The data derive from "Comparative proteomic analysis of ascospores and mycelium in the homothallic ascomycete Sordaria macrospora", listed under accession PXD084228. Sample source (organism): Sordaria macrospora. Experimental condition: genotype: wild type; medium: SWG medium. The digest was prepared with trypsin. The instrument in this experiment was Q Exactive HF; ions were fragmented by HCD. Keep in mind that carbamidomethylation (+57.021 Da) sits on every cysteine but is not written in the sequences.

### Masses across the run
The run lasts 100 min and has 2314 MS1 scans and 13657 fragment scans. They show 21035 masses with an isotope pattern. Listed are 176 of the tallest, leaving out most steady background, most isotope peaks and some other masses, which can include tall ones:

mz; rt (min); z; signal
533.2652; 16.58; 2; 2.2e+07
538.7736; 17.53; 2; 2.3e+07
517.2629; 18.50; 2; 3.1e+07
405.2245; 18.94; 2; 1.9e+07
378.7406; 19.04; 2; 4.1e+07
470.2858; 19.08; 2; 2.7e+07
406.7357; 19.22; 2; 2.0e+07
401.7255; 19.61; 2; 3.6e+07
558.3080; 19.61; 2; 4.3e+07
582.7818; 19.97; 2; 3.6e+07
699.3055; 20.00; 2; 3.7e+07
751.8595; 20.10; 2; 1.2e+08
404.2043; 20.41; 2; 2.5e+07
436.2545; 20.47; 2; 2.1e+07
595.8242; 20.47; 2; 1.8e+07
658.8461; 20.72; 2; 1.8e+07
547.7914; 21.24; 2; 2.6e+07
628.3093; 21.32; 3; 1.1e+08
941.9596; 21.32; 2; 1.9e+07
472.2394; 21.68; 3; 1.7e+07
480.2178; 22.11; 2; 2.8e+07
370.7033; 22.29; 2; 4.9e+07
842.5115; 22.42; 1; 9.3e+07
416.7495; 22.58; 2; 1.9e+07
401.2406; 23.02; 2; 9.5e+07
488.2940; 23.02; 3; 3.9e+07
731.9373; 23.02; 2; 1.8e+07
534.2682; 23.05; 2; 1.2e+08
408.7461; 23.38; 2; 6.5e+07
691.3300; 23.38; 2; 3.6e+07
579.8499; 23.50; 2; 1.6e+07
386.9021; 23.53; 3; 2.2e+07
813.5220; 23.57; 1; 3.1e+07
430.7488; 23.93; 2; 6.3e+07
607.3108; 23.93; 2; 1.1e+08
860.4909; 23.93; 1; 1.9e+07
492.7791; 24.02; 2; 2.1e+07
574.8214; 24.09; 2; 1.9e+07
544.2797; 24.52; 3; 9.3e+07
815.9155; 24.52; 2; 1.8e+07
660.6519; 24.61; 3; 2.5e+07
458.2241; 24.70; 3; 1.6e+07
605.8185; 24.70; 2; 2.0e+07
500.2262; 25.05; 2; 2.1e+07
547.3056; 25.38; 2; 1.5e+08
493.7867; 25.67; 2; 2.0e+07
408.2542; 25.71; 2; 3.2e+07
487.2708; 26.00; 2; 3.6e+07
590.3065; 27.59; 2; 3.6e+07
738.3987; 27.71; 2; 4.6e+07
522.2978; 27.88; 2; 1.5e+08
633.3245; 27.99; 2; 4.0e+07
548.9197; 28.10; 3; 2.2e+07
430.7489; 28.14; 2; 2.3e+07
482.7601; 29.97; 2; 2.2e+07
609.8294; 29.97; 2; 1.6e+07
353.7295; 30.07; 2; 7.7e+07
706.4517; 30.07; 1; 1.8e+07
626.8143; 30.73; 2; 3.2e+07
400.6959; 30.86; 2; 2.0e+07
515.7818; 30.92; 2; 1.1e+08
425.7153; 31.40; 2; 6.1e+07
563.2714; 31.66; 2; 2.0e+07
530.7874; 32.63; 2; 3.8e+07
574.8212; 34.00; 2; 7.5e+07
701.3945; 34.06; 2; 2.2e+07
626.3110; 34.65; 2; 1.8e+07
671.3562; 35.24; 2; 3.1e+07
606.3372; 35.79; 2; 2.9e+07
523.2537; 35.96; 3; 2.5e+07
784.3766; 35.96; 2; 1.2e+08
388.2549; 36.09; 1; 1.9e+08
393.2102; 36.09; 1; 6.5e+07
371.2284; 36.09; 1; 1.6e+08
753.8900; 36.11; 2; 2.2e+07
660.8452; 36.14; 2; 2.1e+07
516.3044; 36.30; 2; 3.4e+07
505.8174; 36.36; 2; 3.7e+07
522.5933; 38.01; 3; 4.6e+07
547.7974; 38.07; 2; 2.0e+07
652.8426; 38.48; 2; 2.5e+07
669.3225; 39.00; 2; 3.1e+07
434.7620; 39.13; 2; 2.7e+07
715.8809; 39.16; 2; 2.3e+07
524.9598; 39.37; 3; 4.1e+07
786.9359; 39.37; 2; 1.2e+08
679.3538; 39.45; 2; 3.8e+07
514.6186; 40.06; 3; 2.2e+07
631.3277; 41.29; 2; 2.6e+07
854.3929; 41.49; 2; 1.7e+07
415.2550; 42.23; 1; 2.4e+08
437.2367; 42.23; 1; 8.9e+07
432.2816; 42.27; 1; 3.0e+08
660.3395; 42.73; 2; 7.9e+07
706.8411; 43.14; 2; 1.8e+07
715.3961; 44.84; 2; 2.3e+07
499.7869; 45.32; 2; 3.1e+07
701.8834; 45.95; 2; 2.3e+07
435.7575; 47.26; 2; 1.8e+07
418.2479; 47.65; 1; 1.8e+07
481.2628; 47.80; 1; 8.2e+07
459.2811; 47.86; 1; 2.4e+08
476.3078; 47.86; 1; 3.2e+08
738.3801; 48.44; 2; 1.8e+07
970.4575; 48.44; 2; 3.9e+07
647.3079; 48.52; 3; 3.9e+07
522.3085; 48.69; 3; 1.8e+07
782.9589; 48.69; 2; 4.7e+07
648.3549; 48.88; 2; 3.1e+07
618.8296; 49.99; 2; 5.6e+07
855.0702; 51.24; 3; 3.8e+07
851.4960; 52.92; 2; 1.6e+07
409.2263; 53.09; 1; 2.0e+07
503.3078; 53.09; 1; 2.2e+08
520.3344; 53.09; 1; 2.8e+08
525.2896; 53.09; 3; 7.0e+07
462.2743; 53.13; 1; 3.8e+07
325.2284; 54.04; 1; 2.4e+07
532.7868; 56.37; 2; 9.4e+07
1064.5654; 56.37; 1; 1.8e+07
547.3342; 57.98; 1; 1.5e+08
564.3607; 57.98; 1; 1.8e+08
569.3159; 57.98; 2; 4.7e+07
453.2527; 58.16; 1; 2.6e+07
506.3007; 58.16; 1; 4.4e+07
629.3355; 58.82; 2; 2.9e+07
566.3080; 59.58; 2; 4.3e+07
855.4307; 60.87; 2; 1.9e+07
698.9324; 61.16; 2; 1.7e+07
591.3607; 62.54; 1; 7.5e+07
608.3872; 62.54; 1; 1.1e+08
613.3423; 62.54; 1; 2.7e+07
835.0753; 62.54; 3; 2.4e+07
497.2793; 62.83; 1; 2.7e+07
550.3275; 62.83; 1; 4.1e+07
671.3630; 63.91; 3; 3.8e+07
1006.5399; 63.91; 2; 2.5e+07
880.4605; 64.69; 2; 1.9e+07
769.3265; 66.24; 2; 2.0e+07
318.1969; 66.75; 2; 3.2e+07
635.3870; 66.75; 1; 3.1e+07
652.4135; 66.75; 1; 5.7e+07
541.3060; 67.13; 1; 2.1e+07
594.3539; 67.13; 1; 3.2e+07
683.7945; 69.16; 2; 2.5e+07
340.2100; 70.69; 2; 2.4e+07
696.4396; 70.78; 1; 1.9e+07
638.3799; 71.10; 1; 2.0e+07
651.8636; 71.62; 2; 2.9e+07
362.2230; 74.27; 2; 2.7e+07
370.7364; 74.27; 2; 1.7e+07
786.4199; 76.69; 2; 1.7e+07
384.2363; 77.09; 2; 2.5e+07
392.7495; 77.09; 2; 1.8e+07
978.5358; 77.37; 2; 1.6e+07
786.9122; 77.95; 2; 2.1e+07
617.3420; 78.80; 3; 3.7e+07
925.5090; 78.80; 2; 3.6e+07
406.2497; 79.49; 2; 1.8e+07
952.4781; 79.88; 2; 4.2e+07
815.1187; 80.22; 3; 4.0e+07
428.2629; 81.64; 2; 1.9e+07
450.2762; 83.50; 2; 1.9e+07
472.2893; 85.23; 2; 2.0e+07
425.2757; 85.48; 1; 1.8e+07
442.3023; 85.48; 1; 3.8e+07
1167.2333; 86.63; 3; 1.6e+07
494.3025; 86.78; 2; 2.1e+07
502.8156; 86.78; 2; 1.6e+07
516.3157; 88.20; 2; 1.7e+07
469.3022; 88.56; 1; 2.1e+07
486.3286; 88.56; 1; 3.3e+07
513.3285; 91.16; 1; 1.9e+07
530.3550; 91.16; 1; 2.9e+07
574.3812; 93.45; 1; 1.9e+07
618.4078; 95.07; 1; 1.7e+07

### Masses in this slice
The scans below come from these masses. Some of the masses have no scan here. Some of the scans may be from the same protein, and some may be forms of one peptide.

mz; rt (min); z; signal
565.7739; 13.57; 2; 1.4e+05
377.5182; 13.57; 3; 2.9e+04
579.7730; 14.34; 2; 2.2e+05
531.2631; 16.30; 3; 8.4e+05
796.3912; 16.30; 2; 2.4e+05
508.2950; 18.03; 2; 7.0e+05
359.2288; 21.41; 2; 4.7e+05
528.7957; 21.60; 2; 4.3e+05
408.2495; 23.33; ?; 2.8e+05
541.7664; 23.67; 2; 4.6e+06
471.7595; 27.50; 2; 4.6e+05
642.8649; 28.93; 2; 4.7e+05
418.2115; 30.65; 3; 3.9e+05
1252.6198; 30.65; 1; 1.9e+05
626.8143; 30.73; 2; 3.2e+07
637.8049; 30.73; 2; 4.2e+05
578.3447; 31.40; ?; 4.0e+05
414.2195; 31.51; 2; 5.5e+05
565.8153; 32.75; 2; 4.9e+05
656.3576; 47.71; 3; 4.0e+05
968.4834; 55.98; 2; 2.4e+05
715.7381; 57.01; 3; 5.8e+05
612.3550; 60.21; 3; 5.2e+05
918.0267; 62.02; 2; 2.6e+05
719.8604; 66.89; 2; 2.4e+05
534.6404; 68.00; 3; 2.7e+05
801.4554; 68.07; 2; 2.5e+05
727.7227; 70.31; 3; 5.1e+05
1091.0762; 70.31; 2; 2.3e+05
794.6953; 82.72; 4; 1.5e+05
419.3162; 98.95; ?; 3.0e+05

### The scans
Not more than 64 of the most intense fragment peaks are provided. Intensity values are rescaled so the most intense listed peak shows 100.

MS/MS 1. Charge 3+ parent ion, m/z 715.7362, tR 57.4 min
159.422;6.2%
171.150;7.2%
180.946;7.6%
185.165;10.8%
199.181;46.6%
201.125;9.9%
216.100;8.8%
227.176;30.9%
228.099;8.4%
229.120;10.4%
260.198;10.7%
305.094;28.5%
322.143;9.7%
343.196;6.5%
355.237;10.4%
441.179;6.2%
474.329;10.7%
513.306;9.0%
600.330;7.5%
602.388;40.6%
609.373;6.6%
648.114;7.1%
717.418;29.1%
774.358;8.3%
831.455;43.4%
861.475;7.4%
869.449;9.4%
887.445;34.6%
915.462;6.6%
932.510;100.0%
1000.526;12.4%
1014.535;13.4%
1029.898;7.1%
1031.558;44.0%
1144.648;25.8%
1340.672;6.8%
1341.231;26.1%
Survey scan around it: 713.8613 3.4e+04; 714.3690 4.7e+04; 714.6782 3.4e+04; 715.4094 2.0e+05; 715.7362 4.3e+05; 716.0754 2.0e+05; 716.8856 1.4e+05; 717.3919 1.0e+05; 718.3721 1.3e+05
Annotated peaks: none made
Likeliest peptide: unidentified

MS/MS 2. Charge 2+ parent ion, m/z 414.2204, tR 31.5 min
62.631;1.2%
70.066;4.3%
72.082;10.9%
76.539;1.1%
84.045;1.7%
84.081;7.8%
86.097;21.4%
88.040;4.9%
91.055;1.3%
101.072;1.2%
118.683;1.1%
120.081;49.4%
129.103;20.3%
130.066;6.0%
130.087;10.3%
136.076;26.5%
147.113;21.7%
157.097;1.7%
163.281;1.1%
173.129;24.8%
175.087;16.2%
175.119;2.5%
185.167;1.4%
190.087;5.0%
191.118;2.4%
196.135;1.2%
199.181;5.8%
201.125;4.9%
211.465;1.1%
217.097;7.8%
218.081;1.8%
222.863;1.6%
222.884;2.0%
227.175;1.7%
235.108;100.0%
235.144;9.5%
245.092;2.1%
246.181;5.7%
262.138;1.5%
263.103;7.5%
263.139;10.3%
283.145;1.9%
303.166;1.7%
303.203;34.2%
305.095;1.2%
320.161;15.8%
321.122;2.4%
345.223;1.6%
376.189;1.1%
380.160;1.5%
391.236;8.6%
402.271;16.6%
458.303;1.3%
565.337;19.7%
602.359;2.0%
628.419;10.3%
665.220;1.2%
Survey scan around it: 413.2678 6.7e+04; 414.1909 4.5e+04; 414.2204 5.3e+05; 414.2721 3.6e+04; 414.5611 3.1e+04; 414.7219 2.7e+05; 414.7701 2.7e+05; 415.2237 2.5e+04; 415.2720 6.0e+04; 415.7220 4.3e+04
Annotated peaks: {"y1": 147.11, "y2": 246.18, "y3": 303.20, "y4": 402.27, "y5": 565.34, "b2": 263.10, "y1-H2O": 129.10, "y1-NH3": 130.09, "b2-H2O": 245.09, "a1": 88.04, "a2": 235.11, "int(VG)": 157.10, "int(YV-CO)": 235.14, "int(YV)": 263.14, "int(YVG)": 320.16, "V immonium": 72.08, "K-NH3 immonium": 84.08, "F immonium": 120.08, "Y immonium": 136.08}
Likeliest peptide: DFYVGVK, almost certain
Protein: Uncharacterized protein (SMACR_08951, A0A8S8ZRW8)

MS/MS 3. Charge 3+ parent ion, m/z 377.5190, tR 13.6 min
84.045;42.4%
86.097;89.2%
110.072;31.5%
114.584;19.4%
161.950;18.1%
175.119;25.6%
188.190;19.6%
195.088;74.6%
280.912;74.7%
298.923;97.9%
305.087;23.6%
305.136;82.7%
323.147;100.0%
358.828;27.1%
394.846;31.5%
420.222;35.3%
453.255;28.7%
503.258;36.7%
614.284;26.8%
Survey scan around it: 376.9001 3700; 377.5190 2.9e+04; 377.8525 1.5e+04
Annotated peaks: {"y1": 175.12, "y4": 420.22, "b2": 195.09, "b3": 323.15, "y5-CH4SO": 503.26, "b3-H2O": 305.14, "Q-NH3 immonium": 84.05, "L/I immonium": 86.10, "H immonium": 110.07}
Likeliest peptide: HGQLQM(+15.99)SSAR, highly likely
Protein: UTP--glucose-1-phosphate uridylyltransferase (SMACR_04810, A0A8S8ZWD4)

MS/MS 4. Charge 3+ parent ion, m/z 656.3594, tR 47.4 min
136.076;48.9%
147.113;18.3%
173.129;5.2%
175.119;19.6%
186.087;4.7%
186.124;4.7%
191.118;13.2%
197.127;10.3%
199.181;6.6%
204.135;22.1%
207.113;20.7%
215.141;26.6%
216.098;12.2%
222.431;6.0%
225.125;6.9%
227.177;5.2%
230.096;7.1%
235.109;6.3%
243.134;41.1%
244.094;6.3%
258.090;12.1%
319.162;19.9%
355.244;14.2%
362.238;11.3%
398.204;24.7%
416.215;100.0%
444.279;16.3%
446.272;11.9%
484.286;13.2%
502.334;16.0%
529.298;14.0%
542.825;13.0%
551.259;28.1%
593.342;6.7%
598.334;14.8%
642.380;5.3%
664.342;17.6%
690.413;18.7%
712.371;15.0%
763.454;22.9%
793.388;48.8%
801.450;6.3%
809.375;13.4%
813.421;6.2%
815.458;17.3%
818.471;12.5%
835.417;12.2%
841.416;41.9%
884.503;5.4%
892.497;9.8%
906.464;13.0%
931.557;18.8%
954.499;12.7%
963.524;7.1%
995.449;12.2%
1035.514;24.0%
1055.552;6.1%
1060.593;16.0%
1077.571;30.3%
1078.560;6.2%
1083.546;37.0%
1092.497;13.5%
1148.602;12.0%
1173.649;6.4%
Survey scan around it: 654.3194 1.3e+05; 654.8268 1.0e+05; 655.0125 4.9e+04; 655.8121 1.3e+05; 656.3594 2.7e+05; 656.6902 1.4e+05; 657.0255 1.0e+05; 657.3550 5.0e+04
Annotated peaks: {"y1": 147.11, "y2": 204.14, "y3": 319.16, "y4": 416.22, "y5": 529.30, "y6": 642.38, "y8": 884.50, "b3": 355.24, "b4": 484.29, "b5": 598.33, "b6": 712.37, "b7": 841.42, "b8": 954.50, "b9": 1083.55, "y2-H2O": 186.12, "y4-H2O": 398.20, "a7": 813.42, "a9": 1055.55}
Likeliest peptide: RVVENNELELEIIPN(+0.98)GK, almost certain
Protein: UTP--glucose-1-phosphate uridylyltransferase (SMACR_04810, A0A8S8ZWD4)

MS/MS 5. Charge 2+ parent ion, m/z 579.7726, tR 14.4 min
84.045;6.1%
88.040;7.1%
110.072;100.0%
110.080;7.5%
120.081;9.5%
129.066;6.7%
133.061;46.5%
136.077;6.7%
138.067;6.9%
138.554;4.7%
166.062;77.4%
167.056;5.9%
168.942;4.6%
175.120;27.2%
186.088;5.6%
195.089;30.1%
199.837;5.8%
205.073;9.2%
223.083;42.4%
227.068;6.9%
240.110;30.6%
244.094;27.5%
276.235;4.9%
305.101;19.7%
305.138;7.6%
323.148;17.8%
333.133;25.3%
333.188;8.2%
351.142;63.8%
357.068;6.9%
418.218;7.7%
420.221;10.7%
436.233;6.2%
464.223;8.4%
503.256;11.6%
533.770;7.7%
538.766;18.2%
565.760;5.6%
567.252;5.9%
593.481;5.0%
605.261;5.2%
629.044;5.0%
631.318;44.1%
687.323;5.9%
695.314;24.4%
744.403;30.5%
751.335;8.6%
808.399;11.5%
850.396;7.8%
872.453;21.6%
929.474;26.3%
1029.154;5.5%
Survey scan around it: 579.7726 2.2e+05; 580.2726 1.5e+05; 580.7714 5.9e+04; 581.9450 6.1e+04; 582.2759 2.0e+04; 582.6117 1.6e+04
Relative to scan 3, this peptide measures about 28.00 Da heavier. Shared peaks include scan 3's y1 and y4. Shifted by that mass: that scan's b2 to 223.08, b3 to 351.14.
Annotated peaks: {"y1": 175.12, "y3": 333.19, "y4": 420.22, "y5": 567.25, "y6": 695.31, "y7": 808.40, "b1": 166.06, "b2": 223.08, "b3": 351.14, "b4": 464.22, "y5-CH4SO": 503.26, "y6-CH4SO": 631.32, "y7-CH4SO": 744.40, "b2-H2O": 205.07, "b3-H2O": 333.13, "a1": 138.07, "a2": 195.09, "a3": 323.15, "a4": 436.23, "int(GQ)": 186.09, "Q-NH3 immonium": 84.05, "H immonium": 110.07}
Likeliest peptide: (+27.99)-HGQLQM(+15.99)SSAR, highly likely
Protein: UTP--glucose-1-phosphate uridylyltransferase (SMACR_04810, A0A8S8ZWD4)

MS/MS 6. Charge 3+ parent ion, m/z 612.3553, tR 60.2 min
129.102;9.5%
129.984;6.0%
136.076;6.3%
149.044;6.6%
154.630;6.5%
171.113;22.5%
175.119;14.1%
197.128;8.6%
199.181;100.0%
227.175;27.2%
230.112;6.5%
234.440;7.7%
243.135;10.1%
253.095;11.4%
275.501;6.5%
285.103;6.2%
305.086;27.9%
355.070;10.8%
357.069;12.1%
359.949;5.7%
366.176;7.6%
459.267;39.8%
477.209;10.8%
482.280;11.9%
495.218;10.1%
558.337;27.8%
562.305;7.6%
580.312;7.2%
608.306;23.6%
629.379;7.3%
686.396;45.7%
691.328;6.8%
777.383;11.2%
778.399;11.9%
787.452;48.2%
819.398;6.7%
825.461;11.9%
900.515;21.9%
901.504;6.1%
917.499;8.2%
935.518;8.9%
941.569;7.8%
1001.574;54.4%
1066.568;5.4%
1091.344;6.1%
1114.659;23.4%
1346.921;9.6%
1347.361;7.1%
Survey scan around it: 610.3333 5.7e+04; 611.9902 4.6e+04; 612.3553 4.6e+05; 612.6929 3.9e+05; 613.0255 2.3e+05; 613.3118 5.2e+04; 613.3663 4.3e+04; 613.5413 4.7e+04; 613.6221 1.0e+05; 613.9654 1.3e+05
Annotated peaks: {"y1": 175.12, "y4": 459.27, "y5": 558.34, "y6": 629.38, "y7": 686.40, "y10": 1001.57, "y11": 1114.66, "b2": 227.18, "b8": 935.52, "a2": 199.18, "int(AV)": 171.11, "int(TGA)": 230.11, "int(IE)": 243.14, "int(DH)": 253.10, "int(LDH)": 366.18, "int(ELDH)": 495.22}
Likeliest peptide: IIELDHLTITGAVNLGR, almost certain
Protein: UTP--glucose-1-phosphate uridylyltransferase (SMACR_04810, A0A8S8ZWD4)

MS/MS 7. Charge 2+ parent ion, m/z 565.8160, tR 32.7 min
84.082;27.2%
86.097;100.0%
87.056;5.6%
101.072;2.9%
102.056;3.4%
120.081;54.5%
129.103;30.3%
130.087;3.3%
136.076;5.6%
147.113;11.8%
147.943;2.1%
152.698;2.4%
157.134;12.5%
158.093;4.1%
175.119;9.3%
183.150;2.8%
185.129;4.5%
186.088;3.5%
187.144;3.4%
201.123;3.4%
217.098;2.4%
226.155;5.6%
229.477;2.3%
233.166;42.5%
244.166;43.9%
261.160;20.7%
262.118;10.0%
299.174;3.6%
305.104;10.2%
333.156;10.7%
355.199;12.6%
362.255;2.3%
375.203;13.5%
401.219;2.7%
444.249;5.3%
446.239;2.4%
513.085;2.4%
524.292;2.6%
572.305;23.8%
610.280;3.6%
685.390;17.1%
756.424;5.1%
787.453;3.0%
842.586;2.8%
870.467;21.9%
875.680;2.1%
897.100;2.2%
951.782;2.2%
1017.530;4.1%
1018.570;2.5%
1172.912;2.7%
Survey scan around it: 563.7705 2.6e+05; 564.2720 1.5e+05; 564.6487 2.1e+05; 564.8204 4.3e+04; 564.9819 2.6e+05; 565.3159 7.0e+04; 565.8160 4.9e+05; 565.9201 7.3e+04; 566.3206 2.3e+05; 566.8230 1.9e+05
Annotated peaks: {"y1": 147.11, "y2": 244.17, "y4": 444.25, "y6": 572.31, "y7": 685.39, "y8": 756.42, "y9": 870.47, "y10": 1017.53, "b2": 261.16, "b3": 375.20, "b4": 446.24, "y1-H2O": 129.10, "y1-NH3": 130.09, "y2-H2O": 226.16, "y3-H2O": 355.20, "a2": 233.17, "int(AL-CO)": 157.13, "int(NA-CO)": 158.09, "int(AL)": 185.13, "int(NA)": 186.09, "int(FN)": 262.12, "int(NAL)": 299.17, "int(FNA)": 333.16, "K-NH3 immonium": 84.08, "L/I immonium": 86.10, "N immonium": 87.06, "E immonium": 102.06, "F immonium": 120.08}
Likeliest peptide: IFNALGAAEPK, almost certain
Protein: Chitin biosynthesis protein CHS5 (SMACR_05204, A0A8S8ZQU9)

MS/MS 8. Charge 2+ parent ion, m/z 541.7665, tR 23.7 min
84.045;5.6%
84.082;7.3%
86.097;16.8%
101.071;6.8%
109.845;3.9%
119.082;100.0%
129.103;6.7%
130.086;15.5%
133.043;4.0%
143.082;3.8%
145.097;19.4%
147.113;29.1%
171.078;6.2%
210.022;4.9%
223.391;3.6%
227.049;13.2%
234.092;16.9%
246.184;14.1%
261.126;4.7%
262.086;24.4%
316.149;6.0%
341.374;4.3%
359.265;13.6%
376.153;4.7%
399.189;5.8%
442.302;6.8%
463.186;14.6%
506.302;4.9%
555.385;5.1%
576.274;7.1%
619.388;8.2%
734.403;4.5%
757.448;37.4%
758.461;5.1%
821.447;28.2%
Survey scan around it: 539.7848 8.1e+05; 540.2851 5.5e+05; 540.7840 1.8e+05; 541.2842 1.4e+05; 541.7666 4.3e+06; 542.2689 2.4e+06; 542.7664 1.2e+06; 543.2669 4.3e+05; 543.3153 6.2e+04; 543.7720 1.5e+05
Annotated peaks: {"y1": 147.11, "y2": 246.18, "y3": 359.27, "y4": 506.30, "y5": 619.39, "y7": 821.45, "b2": 262.09, "y1-H2O": 129.10, "y1-NH3": 130.09, "y4-CH4SO": 442.30, "y5-CH4SO": 555.39, "y7-CH4SO": 757.45, "a2": 234.09, "int(SDL)": 316.15, "int(DLM(+15.99))": 376.15, "int(SDLM(+15.99))": 463.19, "K-NH3 immonium": 84.08, "L/I immonium": 86.10, "C(cam) immonium": 133.04}
Likeliest peptide: TCSDLM(+15.99)LVK, almost certain
Protein: UTP--glucose-1-phosphate uridylyltransferase (SMACR_04810, A0A8S8ZWD4)

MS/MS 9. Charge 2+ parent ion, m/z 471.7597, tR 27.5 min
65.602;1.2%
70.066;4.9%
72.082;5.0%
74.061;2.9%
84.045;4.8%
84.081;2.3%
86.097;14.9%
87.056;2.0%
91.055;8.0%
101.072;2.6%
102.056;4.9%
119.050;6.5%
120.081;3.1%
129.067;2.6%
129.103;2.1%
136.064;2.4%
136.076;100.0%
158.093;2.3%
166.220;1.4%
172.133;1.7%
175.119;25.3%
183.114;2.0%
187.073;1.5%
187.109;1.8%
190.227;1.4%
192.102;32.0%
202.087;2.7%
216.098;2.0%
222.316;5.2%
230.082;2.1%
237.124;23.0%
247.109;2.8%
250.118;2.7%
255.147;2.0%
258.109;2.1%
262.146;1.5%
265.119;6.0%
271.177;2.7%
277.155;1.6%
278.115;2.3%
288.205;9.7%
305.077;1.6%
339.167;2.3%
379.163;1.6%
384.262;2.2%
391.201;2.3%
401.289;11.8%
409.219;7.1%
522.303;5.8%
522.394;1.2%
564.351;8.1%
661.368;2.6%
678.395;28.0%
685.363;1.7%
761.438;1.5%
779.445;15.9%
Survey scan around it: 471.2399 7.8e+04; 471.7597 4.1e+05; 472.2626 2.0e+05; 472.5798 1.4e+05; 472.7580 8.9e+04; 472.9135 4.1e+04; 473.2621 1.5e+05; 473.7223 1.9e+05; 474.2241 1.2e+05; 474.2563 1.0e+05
Annotated peaks: {"y1": 175.12, "y2": 288.21, "y3": 401.29, "y4": 564.35, "y5": 678.40, "y6": 779.45, "b2": 265.12, "b3": 379.16, "y1-NH3": 158.09, "y2-NH3": 271.18, "y3-NH3": 384.26, "y5-NH3": 661.37, "y6-H2O": 761.44, "b2-H2O": 247.11, "a2": 237.12, "int(TN)": 216.10, "int(NY-CO)": 250.12, "int(YL)": 277.16, "int(NY)": 278.12, "int(NYL)": 391.20, "T immonium": 74.06, "L/I immonium": 86.10, "N immonium": 87.06, "Y immonium": 136.08}
Likeliest peptide: YTNYLLR, almost certain
Protein: Uncharacterized protein (SMACR_08951, A0A8S8ZRW8)

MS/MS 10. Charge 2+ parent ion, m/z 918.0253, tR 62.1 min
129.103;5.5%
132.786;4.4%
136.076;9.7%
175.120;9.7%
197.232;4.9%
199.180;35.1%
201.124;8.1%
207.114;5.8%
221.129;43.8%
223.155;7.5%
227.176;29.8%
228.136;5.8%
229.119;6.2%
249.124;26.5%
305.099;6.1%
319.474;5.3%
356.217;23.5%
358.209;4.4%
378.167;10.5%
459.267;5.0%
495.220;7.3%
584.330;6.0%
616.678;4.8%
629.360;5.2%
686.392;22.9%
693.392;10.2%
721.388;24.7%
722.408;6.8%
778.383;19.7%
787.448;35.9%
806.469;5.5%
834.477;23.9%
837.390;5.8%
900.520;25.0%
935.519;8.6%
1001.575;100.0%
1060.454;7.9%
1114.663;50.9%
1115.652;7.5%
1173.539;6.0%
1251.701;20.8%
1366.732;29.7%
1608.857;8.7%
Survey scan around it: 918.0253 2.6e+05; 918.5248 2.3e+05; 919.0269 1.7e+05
The same neutral mass as scan 6, in a different charge state, but 2 min later. Recurring here: that scan's b2, b8, y1, y4, y7, y10 and y11.
Annotated peaks: {"y1": 175.12, "y4": 459.27, "y7": 686.39, "y8": 787.45, "y9": 900.52, "y10": 1001.58, "y11": 1114.66, "y12": 1251.70, "y13": 1366.73, "y15": 1608.86, "b2": 227.18, "b3": 356.22, "b5": 584.33, "b6": 721.39, "b7": 834.48, "b8": 935.52, "a2": 199.18, "a6": 693.39, "int(LD-CO)": 201.12, "int(NL)": 228.14, "int(LD)": 229.12, "int(ELDH)": 495.22}
Likeliest peptide: IIELDHLTITGAVNLGR, almost certain
Protein: UTP--glucose-1-phosphate uridylyltransferase (SMACR_04810, A0A8S8ZWD4)

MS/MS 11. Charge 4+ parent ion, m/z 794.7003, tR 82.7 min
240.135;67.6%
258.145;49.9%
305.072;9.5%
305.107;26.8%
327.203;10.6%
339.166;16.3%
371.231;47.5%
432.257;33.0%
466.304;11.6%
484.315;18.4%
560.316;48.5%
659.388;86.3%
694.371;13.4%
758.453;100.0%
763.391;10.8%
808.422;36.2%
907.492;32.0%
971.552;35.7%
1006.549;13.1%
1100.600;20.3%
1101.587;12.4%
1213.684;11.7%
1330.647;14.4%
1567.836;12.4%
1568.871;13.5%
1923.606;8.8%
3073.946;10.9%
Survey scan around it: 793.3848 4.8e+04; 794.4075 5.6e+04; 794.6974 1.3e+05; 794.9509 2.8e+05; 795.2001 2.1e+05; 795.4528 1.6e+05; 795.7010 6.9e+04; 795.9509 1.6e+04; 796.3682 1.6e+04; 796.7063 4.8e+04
Annotated peaks: {"y4": 432.26, "y5": 560.32, "y6": 659.39, "y7": 758.45, "y9": 971.55, "y10": 1100.60, "y11": 1213.68, "b3": 258.15, "b4": 371.23, "b5": 484.32, "b3-H2O": 240.14, "b5-H2O": 466.30, "int(VVQ)": 327.20, "int(PPGS)": 339.17}
Likeliest peptide: GTVIIVATEGQTIDIPPGSILENVVVQGSLR, highly likely
Protein: UTP--glucose-1-phosphate uridylyltransferase (SMACR_04810, A0A8S8ZWD4)

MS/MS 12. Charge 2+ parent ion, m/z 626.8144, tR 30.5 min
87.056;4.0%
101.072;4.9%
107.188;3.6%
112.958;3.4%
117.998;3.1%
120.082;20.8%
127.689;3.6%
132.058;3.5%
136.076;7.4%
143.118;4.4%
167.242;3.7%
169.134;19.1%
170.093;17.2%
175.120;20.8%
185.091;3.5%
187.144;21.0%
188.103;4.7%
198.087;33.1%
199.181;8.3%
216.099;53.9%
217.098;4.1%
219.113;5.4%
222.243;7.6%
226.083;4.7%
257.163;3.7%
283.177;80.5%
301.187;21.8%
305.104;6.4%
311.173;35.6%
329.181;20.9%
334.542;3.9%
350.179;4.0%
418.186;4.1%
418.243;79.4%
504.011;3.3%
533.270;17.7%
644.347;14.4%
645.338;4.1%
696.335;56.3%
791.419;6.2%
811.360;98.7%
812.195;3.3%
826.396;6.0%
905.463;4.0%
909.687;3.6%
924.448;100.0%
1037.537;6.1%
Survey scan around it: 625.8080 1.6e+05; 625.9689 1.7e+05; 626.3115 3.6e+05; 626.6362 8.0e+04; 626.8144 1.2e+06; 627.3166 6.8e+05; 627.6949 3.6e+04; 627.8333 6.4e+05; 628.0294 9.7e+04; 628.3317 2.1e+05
Annotated peaks: {"y1": 175.12, "y4": 418.24, "y5": 533.27, "y6": 696.34, "y7": 811.36, "y8": 924.45, "y9": 1037.54, "b3": 216.10, "b4": 329.18, "y2-NH3": 257.16, "b3-H2O": 198.09, "b4-H2O": 311.17, "a2": 87.06, "a3": 188.10, "a4": 301.19, "Y immonium": 136.08}
Likeliest peptide: GGTIIDYDGSVR, almost certain
Protein: UTP--glucose-1-phosphate uridylyltransferase (SMACR_04810, A0A8S8ZWD4)

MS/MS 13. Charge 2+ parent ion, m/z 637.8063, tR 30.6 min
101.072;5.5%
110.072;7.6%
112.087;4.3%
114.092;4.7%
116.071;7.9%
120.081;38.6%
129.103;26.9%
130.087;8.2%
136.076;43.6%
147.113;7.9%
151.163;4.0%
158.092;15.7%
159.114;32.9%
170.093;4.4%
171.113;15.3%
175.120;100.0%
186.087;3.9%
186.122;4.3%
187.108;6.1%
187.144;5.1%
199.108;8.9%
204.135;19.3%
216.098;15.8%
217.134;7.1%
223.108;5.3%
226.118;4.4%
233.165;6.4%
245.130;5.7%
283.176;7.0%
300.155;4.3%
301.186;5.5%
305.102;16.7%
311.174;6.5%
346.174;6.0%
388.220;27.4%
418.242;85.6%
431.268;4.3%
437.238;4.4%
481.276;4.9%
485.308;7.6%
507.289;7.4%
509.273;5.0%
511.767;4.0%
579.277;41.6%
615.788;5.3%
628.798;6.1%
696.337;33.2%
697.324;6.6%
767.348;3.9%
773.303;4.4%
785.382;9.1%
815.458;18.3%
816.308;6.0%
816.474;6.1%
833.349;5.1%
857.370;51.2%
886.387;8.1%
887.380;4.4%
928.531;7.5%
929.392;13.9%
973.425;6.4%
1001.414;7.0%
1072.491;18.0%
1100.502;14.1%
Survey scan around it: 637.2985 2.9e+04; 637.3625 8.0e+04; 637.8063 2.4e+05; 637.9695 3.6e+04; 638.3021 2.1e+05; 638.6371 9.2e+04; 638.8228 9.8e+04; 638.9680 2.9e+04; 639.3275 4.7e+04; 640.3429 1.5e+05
Compared with scan 12, the neutral mass is about 21.98 Da heavier. The peaks in common include that scan's b3, y1, y4 and y6. Moved by the same mass: scan 12's y7 to 833.35.
Annotated peaks: {"y1": 175.12, "y4": 418.24, "y6": 696.34, "y7": 833.35, "b3": 216.10, "b6": 579.28, "b8": 857.37, "b10": 1001.41, "b11": 1100.50, "y1-NH3": 158.09, "y7-NH3": 816.31, "y8-NH3": 929.39, "b4-H2O": 311.17, "a10": 973.43, "a11": 1072.49, "p-H2O++": 628.80, "int(SV-CO)": 159.11, "int(SV)": 187.11, "R-NH3 immonium": 112.09, "Y immonium": 136.08}
Likeliest peptide: GGTIIDYDGSVR with a sodium ion in place of a proton (+21.982 Da); the site is not settled, highly likely
Protein: UTP--glucose-1-phosphate uridylyltransferase (SMACR_04810, A0A8S8ZWD4)

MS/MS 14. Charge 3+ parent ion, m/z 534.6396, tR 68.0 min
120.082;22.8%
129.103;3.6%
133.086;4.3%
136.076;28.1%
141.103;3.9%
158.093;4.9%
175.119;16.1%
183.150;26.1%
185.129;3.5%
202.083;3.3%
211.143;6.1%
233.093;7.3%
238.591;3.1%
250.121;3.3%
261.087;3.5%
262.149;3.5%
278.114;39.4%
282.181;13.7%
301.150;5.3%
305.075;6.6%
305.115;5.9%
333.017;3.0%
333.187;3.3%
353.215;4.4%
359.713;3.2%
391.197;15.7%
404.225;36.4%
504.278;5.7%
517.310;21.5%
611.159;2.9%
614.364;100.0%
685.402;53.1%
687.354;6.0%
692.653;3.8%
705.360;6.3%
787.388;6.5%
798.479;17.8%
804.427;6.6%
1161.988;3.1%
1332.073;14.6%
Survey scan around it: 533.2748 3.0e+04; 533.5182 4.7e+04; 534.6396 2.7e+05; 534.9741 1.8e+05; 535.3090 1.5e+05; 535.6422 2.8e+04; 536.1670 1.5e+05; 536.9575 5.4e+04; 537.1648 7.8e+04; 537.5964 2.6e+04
Annotated peaks: {"y1": 175.12, "y2": 262.15, "y3": 333.19, "y4": 404.23, "y5": 517.31, "y6": 614.36, "y7": 685.40, "y8": 798.48, "b2": 278.11, "b3": 391.20, "b4": 504.28, "b6": 705.36, "b7": 804.43, "y1-NH3": 158.09, "b2-NH3": 261.09, "b6-H2O": 687.35, "a2": 250.12, "int(PI-CO)": 183.15, "int(IA)": 185.13, "int(SN)": 202.08, "int(PI)": 211.14, "int(IAP)": 282.18, "int(SNV)": 301.15, "Y immonium": 136.08}
Likeliest peptide: YNILSNVIAPIAASR, almost certain
Protein: Peroxisomal hydratase-dehydrogenase-epimerase (SMACR_09269, A0A8S8ZHD1)

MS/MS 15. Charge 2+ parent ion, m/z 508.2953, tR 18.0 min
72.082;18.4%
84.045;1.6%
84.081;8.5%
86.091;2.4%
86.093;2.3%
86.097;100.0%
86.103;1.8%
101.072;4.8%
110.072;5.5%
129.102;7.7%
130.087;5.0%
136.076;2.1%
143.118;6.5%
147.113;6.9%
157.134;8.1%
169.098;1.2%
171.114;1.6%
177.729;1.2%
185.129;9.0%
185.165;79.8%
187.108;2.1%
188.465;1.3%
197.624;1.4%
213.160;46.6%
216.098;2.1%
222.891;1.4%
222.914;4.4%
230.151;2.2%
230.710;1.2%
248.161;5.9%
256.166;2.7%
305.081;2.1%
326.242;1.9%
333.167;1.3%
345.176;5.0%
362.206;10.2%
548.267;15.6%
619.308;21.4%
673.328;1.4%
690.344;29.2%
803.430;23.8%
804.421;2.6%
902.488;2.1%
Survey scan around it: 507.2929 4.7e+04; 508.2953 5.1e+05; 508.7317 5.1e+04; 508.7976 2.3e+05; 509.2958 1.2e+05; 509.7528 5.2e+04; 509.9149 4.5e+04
Annotated peaks: {"y1": 147.11, "y2": 248.16, "y3": 362.21, "y5": 548.27, "y6": 619.31, "y7": 690.34, "y8": 803.43, "y9": 902.49, "b2": 213.16, "b3": 326.24, "y1-H2O": 129.10, "y1-NH3": 130.09, "y2-H2O": 230.15, "y3-NH3": 345.18, "y7-NH3": 673.33, "a2": 185.17, "int(IA-CO)": 157.13, "int(IA)": 185.13, "int(NT)": 216.10, "int(IAA)": 256.17, "V immonium": 72.08, "E-H2O immonium": 84.05, "K-NH3 immonium": 84.08, "L/I immonium": 86.10}
Likeliest peptide: IVIAAGENTK, almost certain
Protein: Curved DNA-binding protein (SMACR_01860, A0A8S8ZYR5)

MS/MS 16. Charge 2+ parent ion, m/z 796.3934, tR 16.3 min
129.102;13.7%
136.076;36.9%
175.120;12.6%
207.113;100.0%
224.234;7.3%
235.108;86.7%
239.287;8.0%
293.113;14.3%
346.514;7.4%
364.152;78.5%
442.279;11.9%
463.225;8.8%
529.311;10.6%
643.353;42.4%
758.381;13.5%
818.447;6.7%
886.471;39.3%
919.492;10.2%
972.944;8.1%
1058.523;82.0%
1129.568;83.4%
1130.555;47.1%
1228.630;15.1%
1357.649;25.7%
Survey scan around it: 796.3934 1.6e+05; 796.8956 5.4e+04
Annotated peaks: {"y1": 175.12, "y4": 442.28, "y5": 529.31, "y6": 643.35, "y7": 758.38, "y8": 886.47, "y10": 1058.52, "y11": 1129.57, "y12": 1228.63, "b2": 235.11, "b3": 364.15, "b4": 463.23, "a2": 207.11, "int(YE)": 293.11, "Y immonium": 136.08}
Likeliest peptide: AYEVAGDKDNSPVAR, almost certain
Protein: Curved DNA-binding protein (SMACR_01860, A0A8S8ZYR5)

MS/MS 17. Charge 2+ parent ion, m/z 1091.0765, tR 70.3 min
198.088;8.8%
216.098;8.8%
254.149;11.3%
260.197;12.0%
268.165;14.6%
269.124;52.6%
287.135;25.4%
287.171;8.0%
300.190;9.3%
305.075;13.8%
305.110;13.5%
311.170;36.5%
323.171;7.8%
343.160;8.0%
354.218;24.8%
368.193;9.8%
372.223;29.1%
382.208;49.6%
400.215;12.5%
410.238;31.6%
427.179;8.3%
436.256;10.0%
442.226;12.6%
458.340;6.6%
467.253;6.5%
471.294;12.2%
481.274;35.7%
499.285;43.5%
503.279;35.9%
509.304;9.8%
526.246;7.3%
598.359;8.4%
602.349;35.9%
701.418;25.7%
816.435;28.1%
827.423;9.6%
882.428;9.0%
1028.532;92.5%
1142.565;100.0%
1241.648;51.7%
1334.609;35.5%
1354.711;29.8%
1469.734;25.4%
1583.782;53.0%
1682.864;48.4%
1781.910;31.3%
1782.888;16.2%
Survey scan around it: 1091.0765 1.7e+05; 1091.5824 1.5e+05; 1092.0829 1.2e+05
Annotated peaks: {"y2": 260.20, "y4": 503.28, "y5": 602.35, "y6": 701.42, "y7": 816.44, "y9": 1028.53, "y10": 1142.57, "y11": 1241.65, "y12": 1354.71, "y13": 1469.73, "y14": 1583.78, "y15": 1682.86, "y16": 1781.91, "b4": 287.14, "b5": 400.22, "b6": 499.29, "b7": 598.36, "b9": 827.42, "b4-H2O": 269.12, "b5-H2O": 382.21, "b6-H2O": 481.27, "a5": 372.22, "a6": 471.29, "int(GAS-H2O)": 198.09, "int(GAS)": 216.10, "int(SIV)": 300.19, "int(VNP)": 311.17, "int(NDL)": 343.16, "int(PDDV)": 427.18, "int(VNDL)": 442.23, "int(PDDVV)": 526.25}
Likeliest peptide: AGASIVVNDLVNPDDVVNEIK, almost certain
Protein: Peroxisomal hydratase-dehydrogenase-epimerase (SMACR_09269, A0A8S8ZHD1)

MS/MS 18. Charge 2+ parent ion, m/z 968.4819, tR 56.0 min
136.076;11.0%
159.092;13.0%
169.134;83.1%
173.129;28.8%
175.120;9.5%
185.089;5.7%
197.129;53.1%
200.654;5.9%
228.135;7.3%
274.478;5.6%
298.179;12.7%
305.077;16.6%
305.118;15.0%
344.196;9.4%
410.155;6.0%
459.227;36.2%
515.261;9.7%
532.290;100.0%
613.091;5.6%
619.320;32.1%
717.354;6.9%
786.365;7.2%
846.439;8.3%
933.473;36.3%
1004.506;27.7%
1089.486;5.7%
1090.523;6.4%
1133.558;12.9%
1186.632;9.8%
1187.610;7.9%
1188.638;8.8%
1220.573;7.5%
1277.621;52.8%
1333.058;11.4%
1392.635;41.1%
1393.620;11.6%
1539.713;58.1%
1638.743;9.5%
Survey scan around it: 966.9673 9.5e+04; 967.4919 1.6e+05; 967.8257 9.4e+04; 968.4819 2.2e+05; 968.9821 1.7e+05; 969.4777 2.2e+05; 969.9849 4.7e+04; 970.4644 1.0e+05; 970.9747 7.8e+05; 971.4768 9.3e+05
Annotated peaks: {"y1": 175.12, "y4": 532.29, "y5": 619.32, "y7": 846.44, "y8": 933.47, "y9": 1004.51, "y10": 1133.56, "y11": 1220.57, "y12": 1277.62, "y13": 1392.64, "y14": 1539.71, "y15": 1638.74, "b3": 298.18, "b11": 1090.52, "y4-NH3": 515.26, "a2": 173.13, "int(PV-CO)": 169.13, "int(PV)": 197.13, "int(NL)": 228.14, "int(PVF)": 344.20, "int(PVFD)": 459.23, "Y immonium": 136.08}
Likeliest peptide: SLPVFDGSEASNLSPPYR, almost certain
Protein: Uncharacterized protein (SMACR_08951, A0A8S8ZRW8)

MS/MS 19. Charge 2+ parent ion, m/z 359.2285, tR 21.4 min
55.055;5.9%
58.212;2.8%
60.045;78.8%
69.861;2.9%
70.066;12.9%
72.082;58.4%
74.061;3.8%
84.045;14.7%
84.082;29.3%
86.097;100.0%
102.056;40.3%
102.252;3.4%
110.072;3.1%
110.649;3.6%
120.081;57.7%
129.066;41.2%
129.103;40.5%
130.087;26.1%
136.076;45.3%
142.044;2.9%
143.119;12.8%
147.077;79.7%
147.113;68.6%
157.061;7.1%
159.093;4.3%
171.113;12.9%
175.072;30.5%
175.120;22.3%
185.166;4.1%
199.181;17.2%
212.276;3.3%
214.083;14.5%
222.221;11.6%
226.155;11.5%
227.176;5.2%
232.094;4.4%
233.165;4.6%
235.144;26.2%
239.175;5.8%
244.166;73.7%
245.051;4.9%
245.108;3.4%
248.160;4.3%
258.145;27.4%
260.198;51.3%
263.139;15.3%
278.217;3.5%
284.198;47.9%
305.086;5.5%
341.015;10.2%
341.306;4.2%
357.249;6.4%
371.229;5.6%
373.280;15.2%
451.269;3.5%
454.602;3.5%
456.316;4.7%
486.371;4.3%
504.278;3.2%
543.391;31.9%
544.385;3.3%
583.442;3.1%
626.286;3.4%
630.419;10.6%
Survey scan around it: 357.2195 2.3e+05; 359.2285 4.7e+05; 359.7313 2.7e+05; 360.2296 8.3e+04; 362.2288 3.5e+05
Annotated peaks: {"y1": 147.11, "y2": 260.20, "y3": 373.28, "y4": 486.37, "y5": 543.39, "y6": 630.42, "b2": 175.07, "b3": 232.09, "y1-H2O": 129.10, "y1-NH3": 130.09, "b2-H2O": 157.06, "b3-H2O": 214.08, "a1": 60.05, "a2": 147.08, "int(GL-CO)": 143.12, "int(GL)": 171.11, "int(LL-CO)": 199.18, "int(LL)": 227.18, "int(SGL)": 258.15, "int(GLL)": 284.20, "int(SGLL)": 371.23, "K-NH3 immonium": 84.08, "L/I immonium": 86.10}
Likeliest peptide: SSGLLLK, almost certain
Protein: Peroxisomal hydratase-dehydrogenase-epimerase (SMACR_09269, A0A8S8ZHD1)

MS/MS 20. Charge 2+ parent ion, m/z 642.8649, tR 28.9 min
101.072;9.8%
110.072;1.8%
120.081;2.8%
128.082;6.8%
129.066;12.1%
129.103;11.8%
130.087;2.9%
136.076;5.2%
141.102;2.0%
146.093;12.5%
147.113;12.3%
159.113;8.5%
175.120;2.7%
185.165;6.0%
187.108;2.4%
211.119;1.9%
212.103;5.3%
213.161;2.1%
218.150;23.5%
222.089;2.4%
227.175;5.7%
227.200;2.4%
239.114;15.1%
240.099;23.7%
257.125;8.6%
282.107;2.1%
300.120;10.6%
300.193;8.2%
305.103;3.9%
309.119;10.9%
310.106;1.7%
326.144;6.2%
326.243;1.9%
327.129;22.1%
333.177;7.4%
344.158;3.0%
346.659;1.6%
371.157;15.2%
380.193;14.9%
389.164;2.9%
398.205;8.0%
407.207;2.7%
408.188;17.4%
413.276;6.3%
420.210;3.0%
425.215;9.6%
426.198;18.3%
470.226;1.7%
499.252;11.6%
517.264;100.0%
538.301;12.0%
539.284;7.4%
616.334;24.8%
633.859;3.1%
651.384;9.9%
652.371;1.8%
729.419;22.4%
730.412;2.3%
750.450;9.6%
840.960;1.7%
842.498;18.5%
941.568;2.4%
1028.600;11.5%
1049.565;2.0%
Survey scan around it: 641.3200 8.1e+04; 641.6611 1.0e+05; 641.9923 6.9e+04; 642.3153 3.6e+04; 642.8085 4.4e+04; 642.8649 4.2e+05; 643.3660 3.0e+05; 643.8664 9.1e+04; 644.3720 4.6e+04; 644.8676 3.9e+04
Annotated peaks: {"y1": 147.11, "y2": 218.15, "y3": 333.18, "y4": 420.21, "y5": 517.26, "y6": 616.33, "y7": 729.42, "y8": 842.50, "y9": 941.57, "y10": 1028.60, "b2": 257.13, "b3": 344.16, "y1-H2O": 129.10, "y1-NH3": 130.09, "y5-H2O": 499.25, "b2-H2O": 239.11, "b2-NH3": 240.10, "b3-H2O": 326.14, "b3-NH3": 327.13, "b4-H2O": 425.22, "b4-NH3": 426.20, "b5-H2O": 538.30, "b5-NH3": 539.28, "b6-H2O": 651.38, "b6-NH3": 652.37, "b7-H2O": 750.45, "b10-H2O": 1049.57, "a1": 101.07, "p-H2O++": 633.86, "int(SV-CO)": 159.11, "int(VI-CO)": 185.17, "int(SV)": 187.11, "int(VI)": 213.16, "int(II)": 227.18, "int(PSD-H2O)": 282.11, "int(PSD)": 300.12, "int(SVI)": 300.19, "int(VII)": 326.24, "int(PSDA)": 371.16, "int(SVII)": 413.28}
Likeliest peptide: QQSVIIVPSDAK, almost certain
Protein: Uncharacterized protein (SMACR_07559, A0A8S8ZYA4)

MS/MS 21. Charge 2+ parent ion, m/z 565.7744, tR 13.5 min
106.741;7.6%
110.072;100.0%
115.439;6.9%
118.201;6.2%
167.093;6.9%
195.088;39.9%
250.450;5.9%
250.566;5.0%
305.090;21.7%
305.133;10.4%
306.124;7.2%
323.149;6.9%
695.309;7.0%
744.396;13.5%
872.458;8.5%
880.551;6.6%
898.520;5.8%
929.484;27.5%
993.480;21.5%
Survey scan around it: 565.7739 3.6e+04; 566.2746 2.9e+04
Relative to scan 5, this peptide measures about 28.00 Da lighter. The peaks in common include that scan's y6. Moved by the same mass: that scan's b2 to 195.09, b3 to 323.15.
Annotated peaks: {"y6": 695.31, "y9": 993.48, "b2": 195.09, "b3": 323.15, "y7-CH4SO": 744.40, "y8-CH4SO": 872.46, "y9-CH4SO": 929.48, "b3-H2O": 305.13, "b3-NH3": 306.12, "a2": 167.09, "H immonium": 110.07}
Likeliest peptide: HGQLQM(+15.99)SSAR, highly likely
Protein: UTP--glucose-1-phosphate uridylyltransferase (SMACR_04810, A0A8S8ZWD4)

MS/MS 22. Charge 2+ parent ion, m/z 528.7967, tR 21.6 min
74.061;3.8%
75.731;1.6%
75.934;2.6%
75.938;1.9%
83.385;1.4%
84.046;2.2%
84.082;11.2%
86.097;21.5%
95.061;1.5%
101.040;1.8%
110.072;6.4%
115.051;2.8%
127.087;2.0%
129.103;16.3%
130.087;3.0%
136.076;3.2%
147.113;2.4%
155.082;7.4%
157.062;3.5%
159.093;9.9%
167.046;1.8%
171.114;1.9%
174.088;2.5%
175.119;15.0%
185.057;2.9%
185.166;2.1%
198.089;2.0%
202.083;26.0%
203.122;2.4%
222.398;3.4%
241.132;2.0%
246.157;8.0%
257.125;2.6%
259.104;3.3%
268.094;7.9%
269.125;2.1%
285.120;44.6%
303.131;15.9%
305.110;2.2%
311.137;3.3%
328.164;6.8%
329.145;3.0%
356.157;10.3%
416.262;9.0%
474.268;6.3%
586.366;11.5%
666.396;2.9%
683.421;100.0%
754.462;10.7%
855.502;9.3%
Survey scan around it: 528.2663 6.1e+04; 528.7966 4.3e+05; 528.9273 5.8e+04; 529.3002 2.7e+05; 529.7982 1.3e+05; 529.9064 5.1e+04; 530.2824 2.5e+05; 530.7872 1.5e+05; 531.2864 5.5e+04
Annotated peaks: {"y1": 175.12, "y2": 246.16, "y4": 416.26, "y6": 586.37, "y7": 683.42, "y8": 754.46, "y9": 855.50, "b2": 202.08, "b3": 303.13, "y7-NH3": 666.40, "b2-NH3": 185.06, "b3-H2O": 285.12, "b4-H2O": 356.16, "a2": 174.09, "int(PG-CO)": 127.09, "int(PG)": 155.08, "int(GI)": 171.11, "T immonium": 74.06, "L/I immonium": 86.10}
Likeliest peptide: SNTAPGIGLAR, almost certain
Protein: CRAL-TRIO domain-containing protein (SMACR_03125, A0A8S8ZZQ3)

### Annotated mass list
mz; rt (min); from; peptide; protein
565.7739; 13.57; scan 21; HGQLQM(+15.99)SSAR; UTP--glucose-1-phosphate uridylyltransferase (A0A8S8ZWD4)
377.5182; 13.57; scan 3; HGQLQM(+15.99)SSAR; UTP--glucose-1-phosphate uridylyltransferase (A0A8S8ZWD4)
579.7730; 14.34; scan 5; (+27.99)-HGQLQM(+15.99)SSAR; UTP--glucose-1-phosphate uridylyltransferase (A0A8S8ZWD4)
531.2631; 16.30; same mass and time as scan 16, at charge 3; AYEVAGDKDNSPVAR; Curved DNA-binding protein (A0A8S8ZYR5)
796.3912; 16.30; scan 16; AYEVAGDKDNSPVAR; Curved DNA-binding protein (A0A8S8ZYR5)
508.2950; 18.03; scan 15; IVIAAGENTK; Curved DNA-binding protein (A0A8S8ZYR5)
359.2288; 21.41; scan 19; SSGLLLK; Peroxisomal hydratase-dehydrogenase-epimerase (A0A8S8ZHD1)
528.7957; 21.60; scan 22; SNTAPGIGLAR; CRAL-TRIO domain-containing protein (A0A8S8ZZQ3)
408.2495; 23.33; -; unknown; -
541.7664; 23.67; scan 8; TCSDLM(+15.99)LVK; UTP--glucose-1-phosphate uridylyltransferase (A0A8S8ZWD4)
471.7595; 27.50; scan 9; YTNYLLR; Uncharacterized protein (A0A8S8ZRW8)
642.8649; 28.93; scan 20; QQSVIIVPSDAK; Uncharacterized protein (A0A8S8ZYA4)
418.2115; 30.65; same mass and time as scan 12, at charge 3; GGTIIDYDGSVR; UTP--glucose-1-phosphate uridylyltransferase (A0A8S8ZWD4)
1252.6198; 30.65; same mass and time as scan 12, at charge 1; GGTIIDYDGSVR; UTP--glucose-1-phosphate uridylyltransferase (A0A8S8ZWD4)
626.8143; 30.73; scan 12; GGTIIDYDGSVR; UTP--glucose-1-phosphate uridylyltransferase (A0A8S8ZWD4)
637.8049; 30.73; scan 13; GGTIIDYDGSVR with a sodium ion in place of a proton (+21.982 Da) (unlocalised); UTP--glucose-1-phosphate uridylyltransferase (A0A8S8ZWD4)
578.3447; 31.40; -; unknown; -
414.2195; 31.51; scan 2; DFYVGVK; Uncharacterized protein (A0A8S8ZRW8)
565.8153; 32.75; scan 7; IFNALGAAEPK; Chitin biosynthesis protein CHS5 (A0A8S8ZQU9)
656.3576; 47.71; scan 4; RVVENNELELEIIPN(+0.98)GK; UTP--glucose-1-phosphate uridylyltransferase (A0A8S8ZWD4)
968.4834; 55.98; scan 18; SLPVFDGSEASNLSPPYR; Uncharacterized protein (A0A8S8ZRW8)
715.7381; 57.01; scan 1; unknown; -
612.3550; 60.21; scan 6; IIELDHLTITGAVNLGR; UTP--glucose-1-phosphate uridylyltransferase (A0A8S8ZWD4)
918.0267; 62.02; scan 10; IIELDHLTITGAVNLGR; UTP--glucose-1-phosphate uridylyltransferase (A0A8S8ZWD4)
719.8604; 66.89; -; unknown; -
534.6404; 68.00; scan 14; YNILSNVIAPIAASR; Peroxisomal hydratase-dehydrogenase-epimerase (A0A8S8ZHD1)
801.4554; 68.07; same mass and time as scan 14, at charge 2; YNILSNVIAPIAASR; Peroxisomal hydratase-dehydrogenase-epimerase (A0A8S8ZHD1)
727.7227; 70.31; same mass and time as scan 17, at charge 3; AGASIVVNDLVNPDDVVNEIK; Peroxisomal hydratase-dehydrogenase-epimerase (A0A8S8ZHD1)
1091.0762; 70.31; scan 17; AGASIVVNDLVNPDDVVNEIK; Peroxisomal hydratase-dehydrogenase-epimerase (A0A8S8ZHD1)
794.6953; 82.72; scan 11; GTVIIVATEGQTIDIPPGSILENVVVQGSLR; UTP--glucose-1-phosphate uridylyltransferase (A0A8S8ZWD4)
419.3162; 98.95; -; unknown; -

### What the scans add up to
- Scans 2, 9 and 18: 3 peptides of Uncharacterized protein (SMACR_08951, A0A8S8ZRW8). These scans cover residues 206-223, 352-358 and 417-423 of its 588 residues.
- Scans 3, 4, 5, 6, 8, 10, 11, 12, 13 and 21: 6 peptides of UTP--glucose-1-phosphate uridylyltransferase (SMACR_04810, A0A8S8ZWD4). These scans cover residues 301-312, 350-366, 387-395, 403-412, 441-457 and 463-493 of its 497 residues.
- Scans 14, 17 and 19: 3 peptides of Peroxisomal hydratase-dehydrogenase-epimerase (SMACR_09269, A0A8S8ZHD1). These scans cover residues 185-199, 253-259 and 337-357 of its 894 residues.
- Scans 15 and 16: 2 peptides of Curved DNA-binding protein (SMACR_01860, A0A8S8ZYR5). These scans cover residues 226-235 and 325-339 of its 410 residues.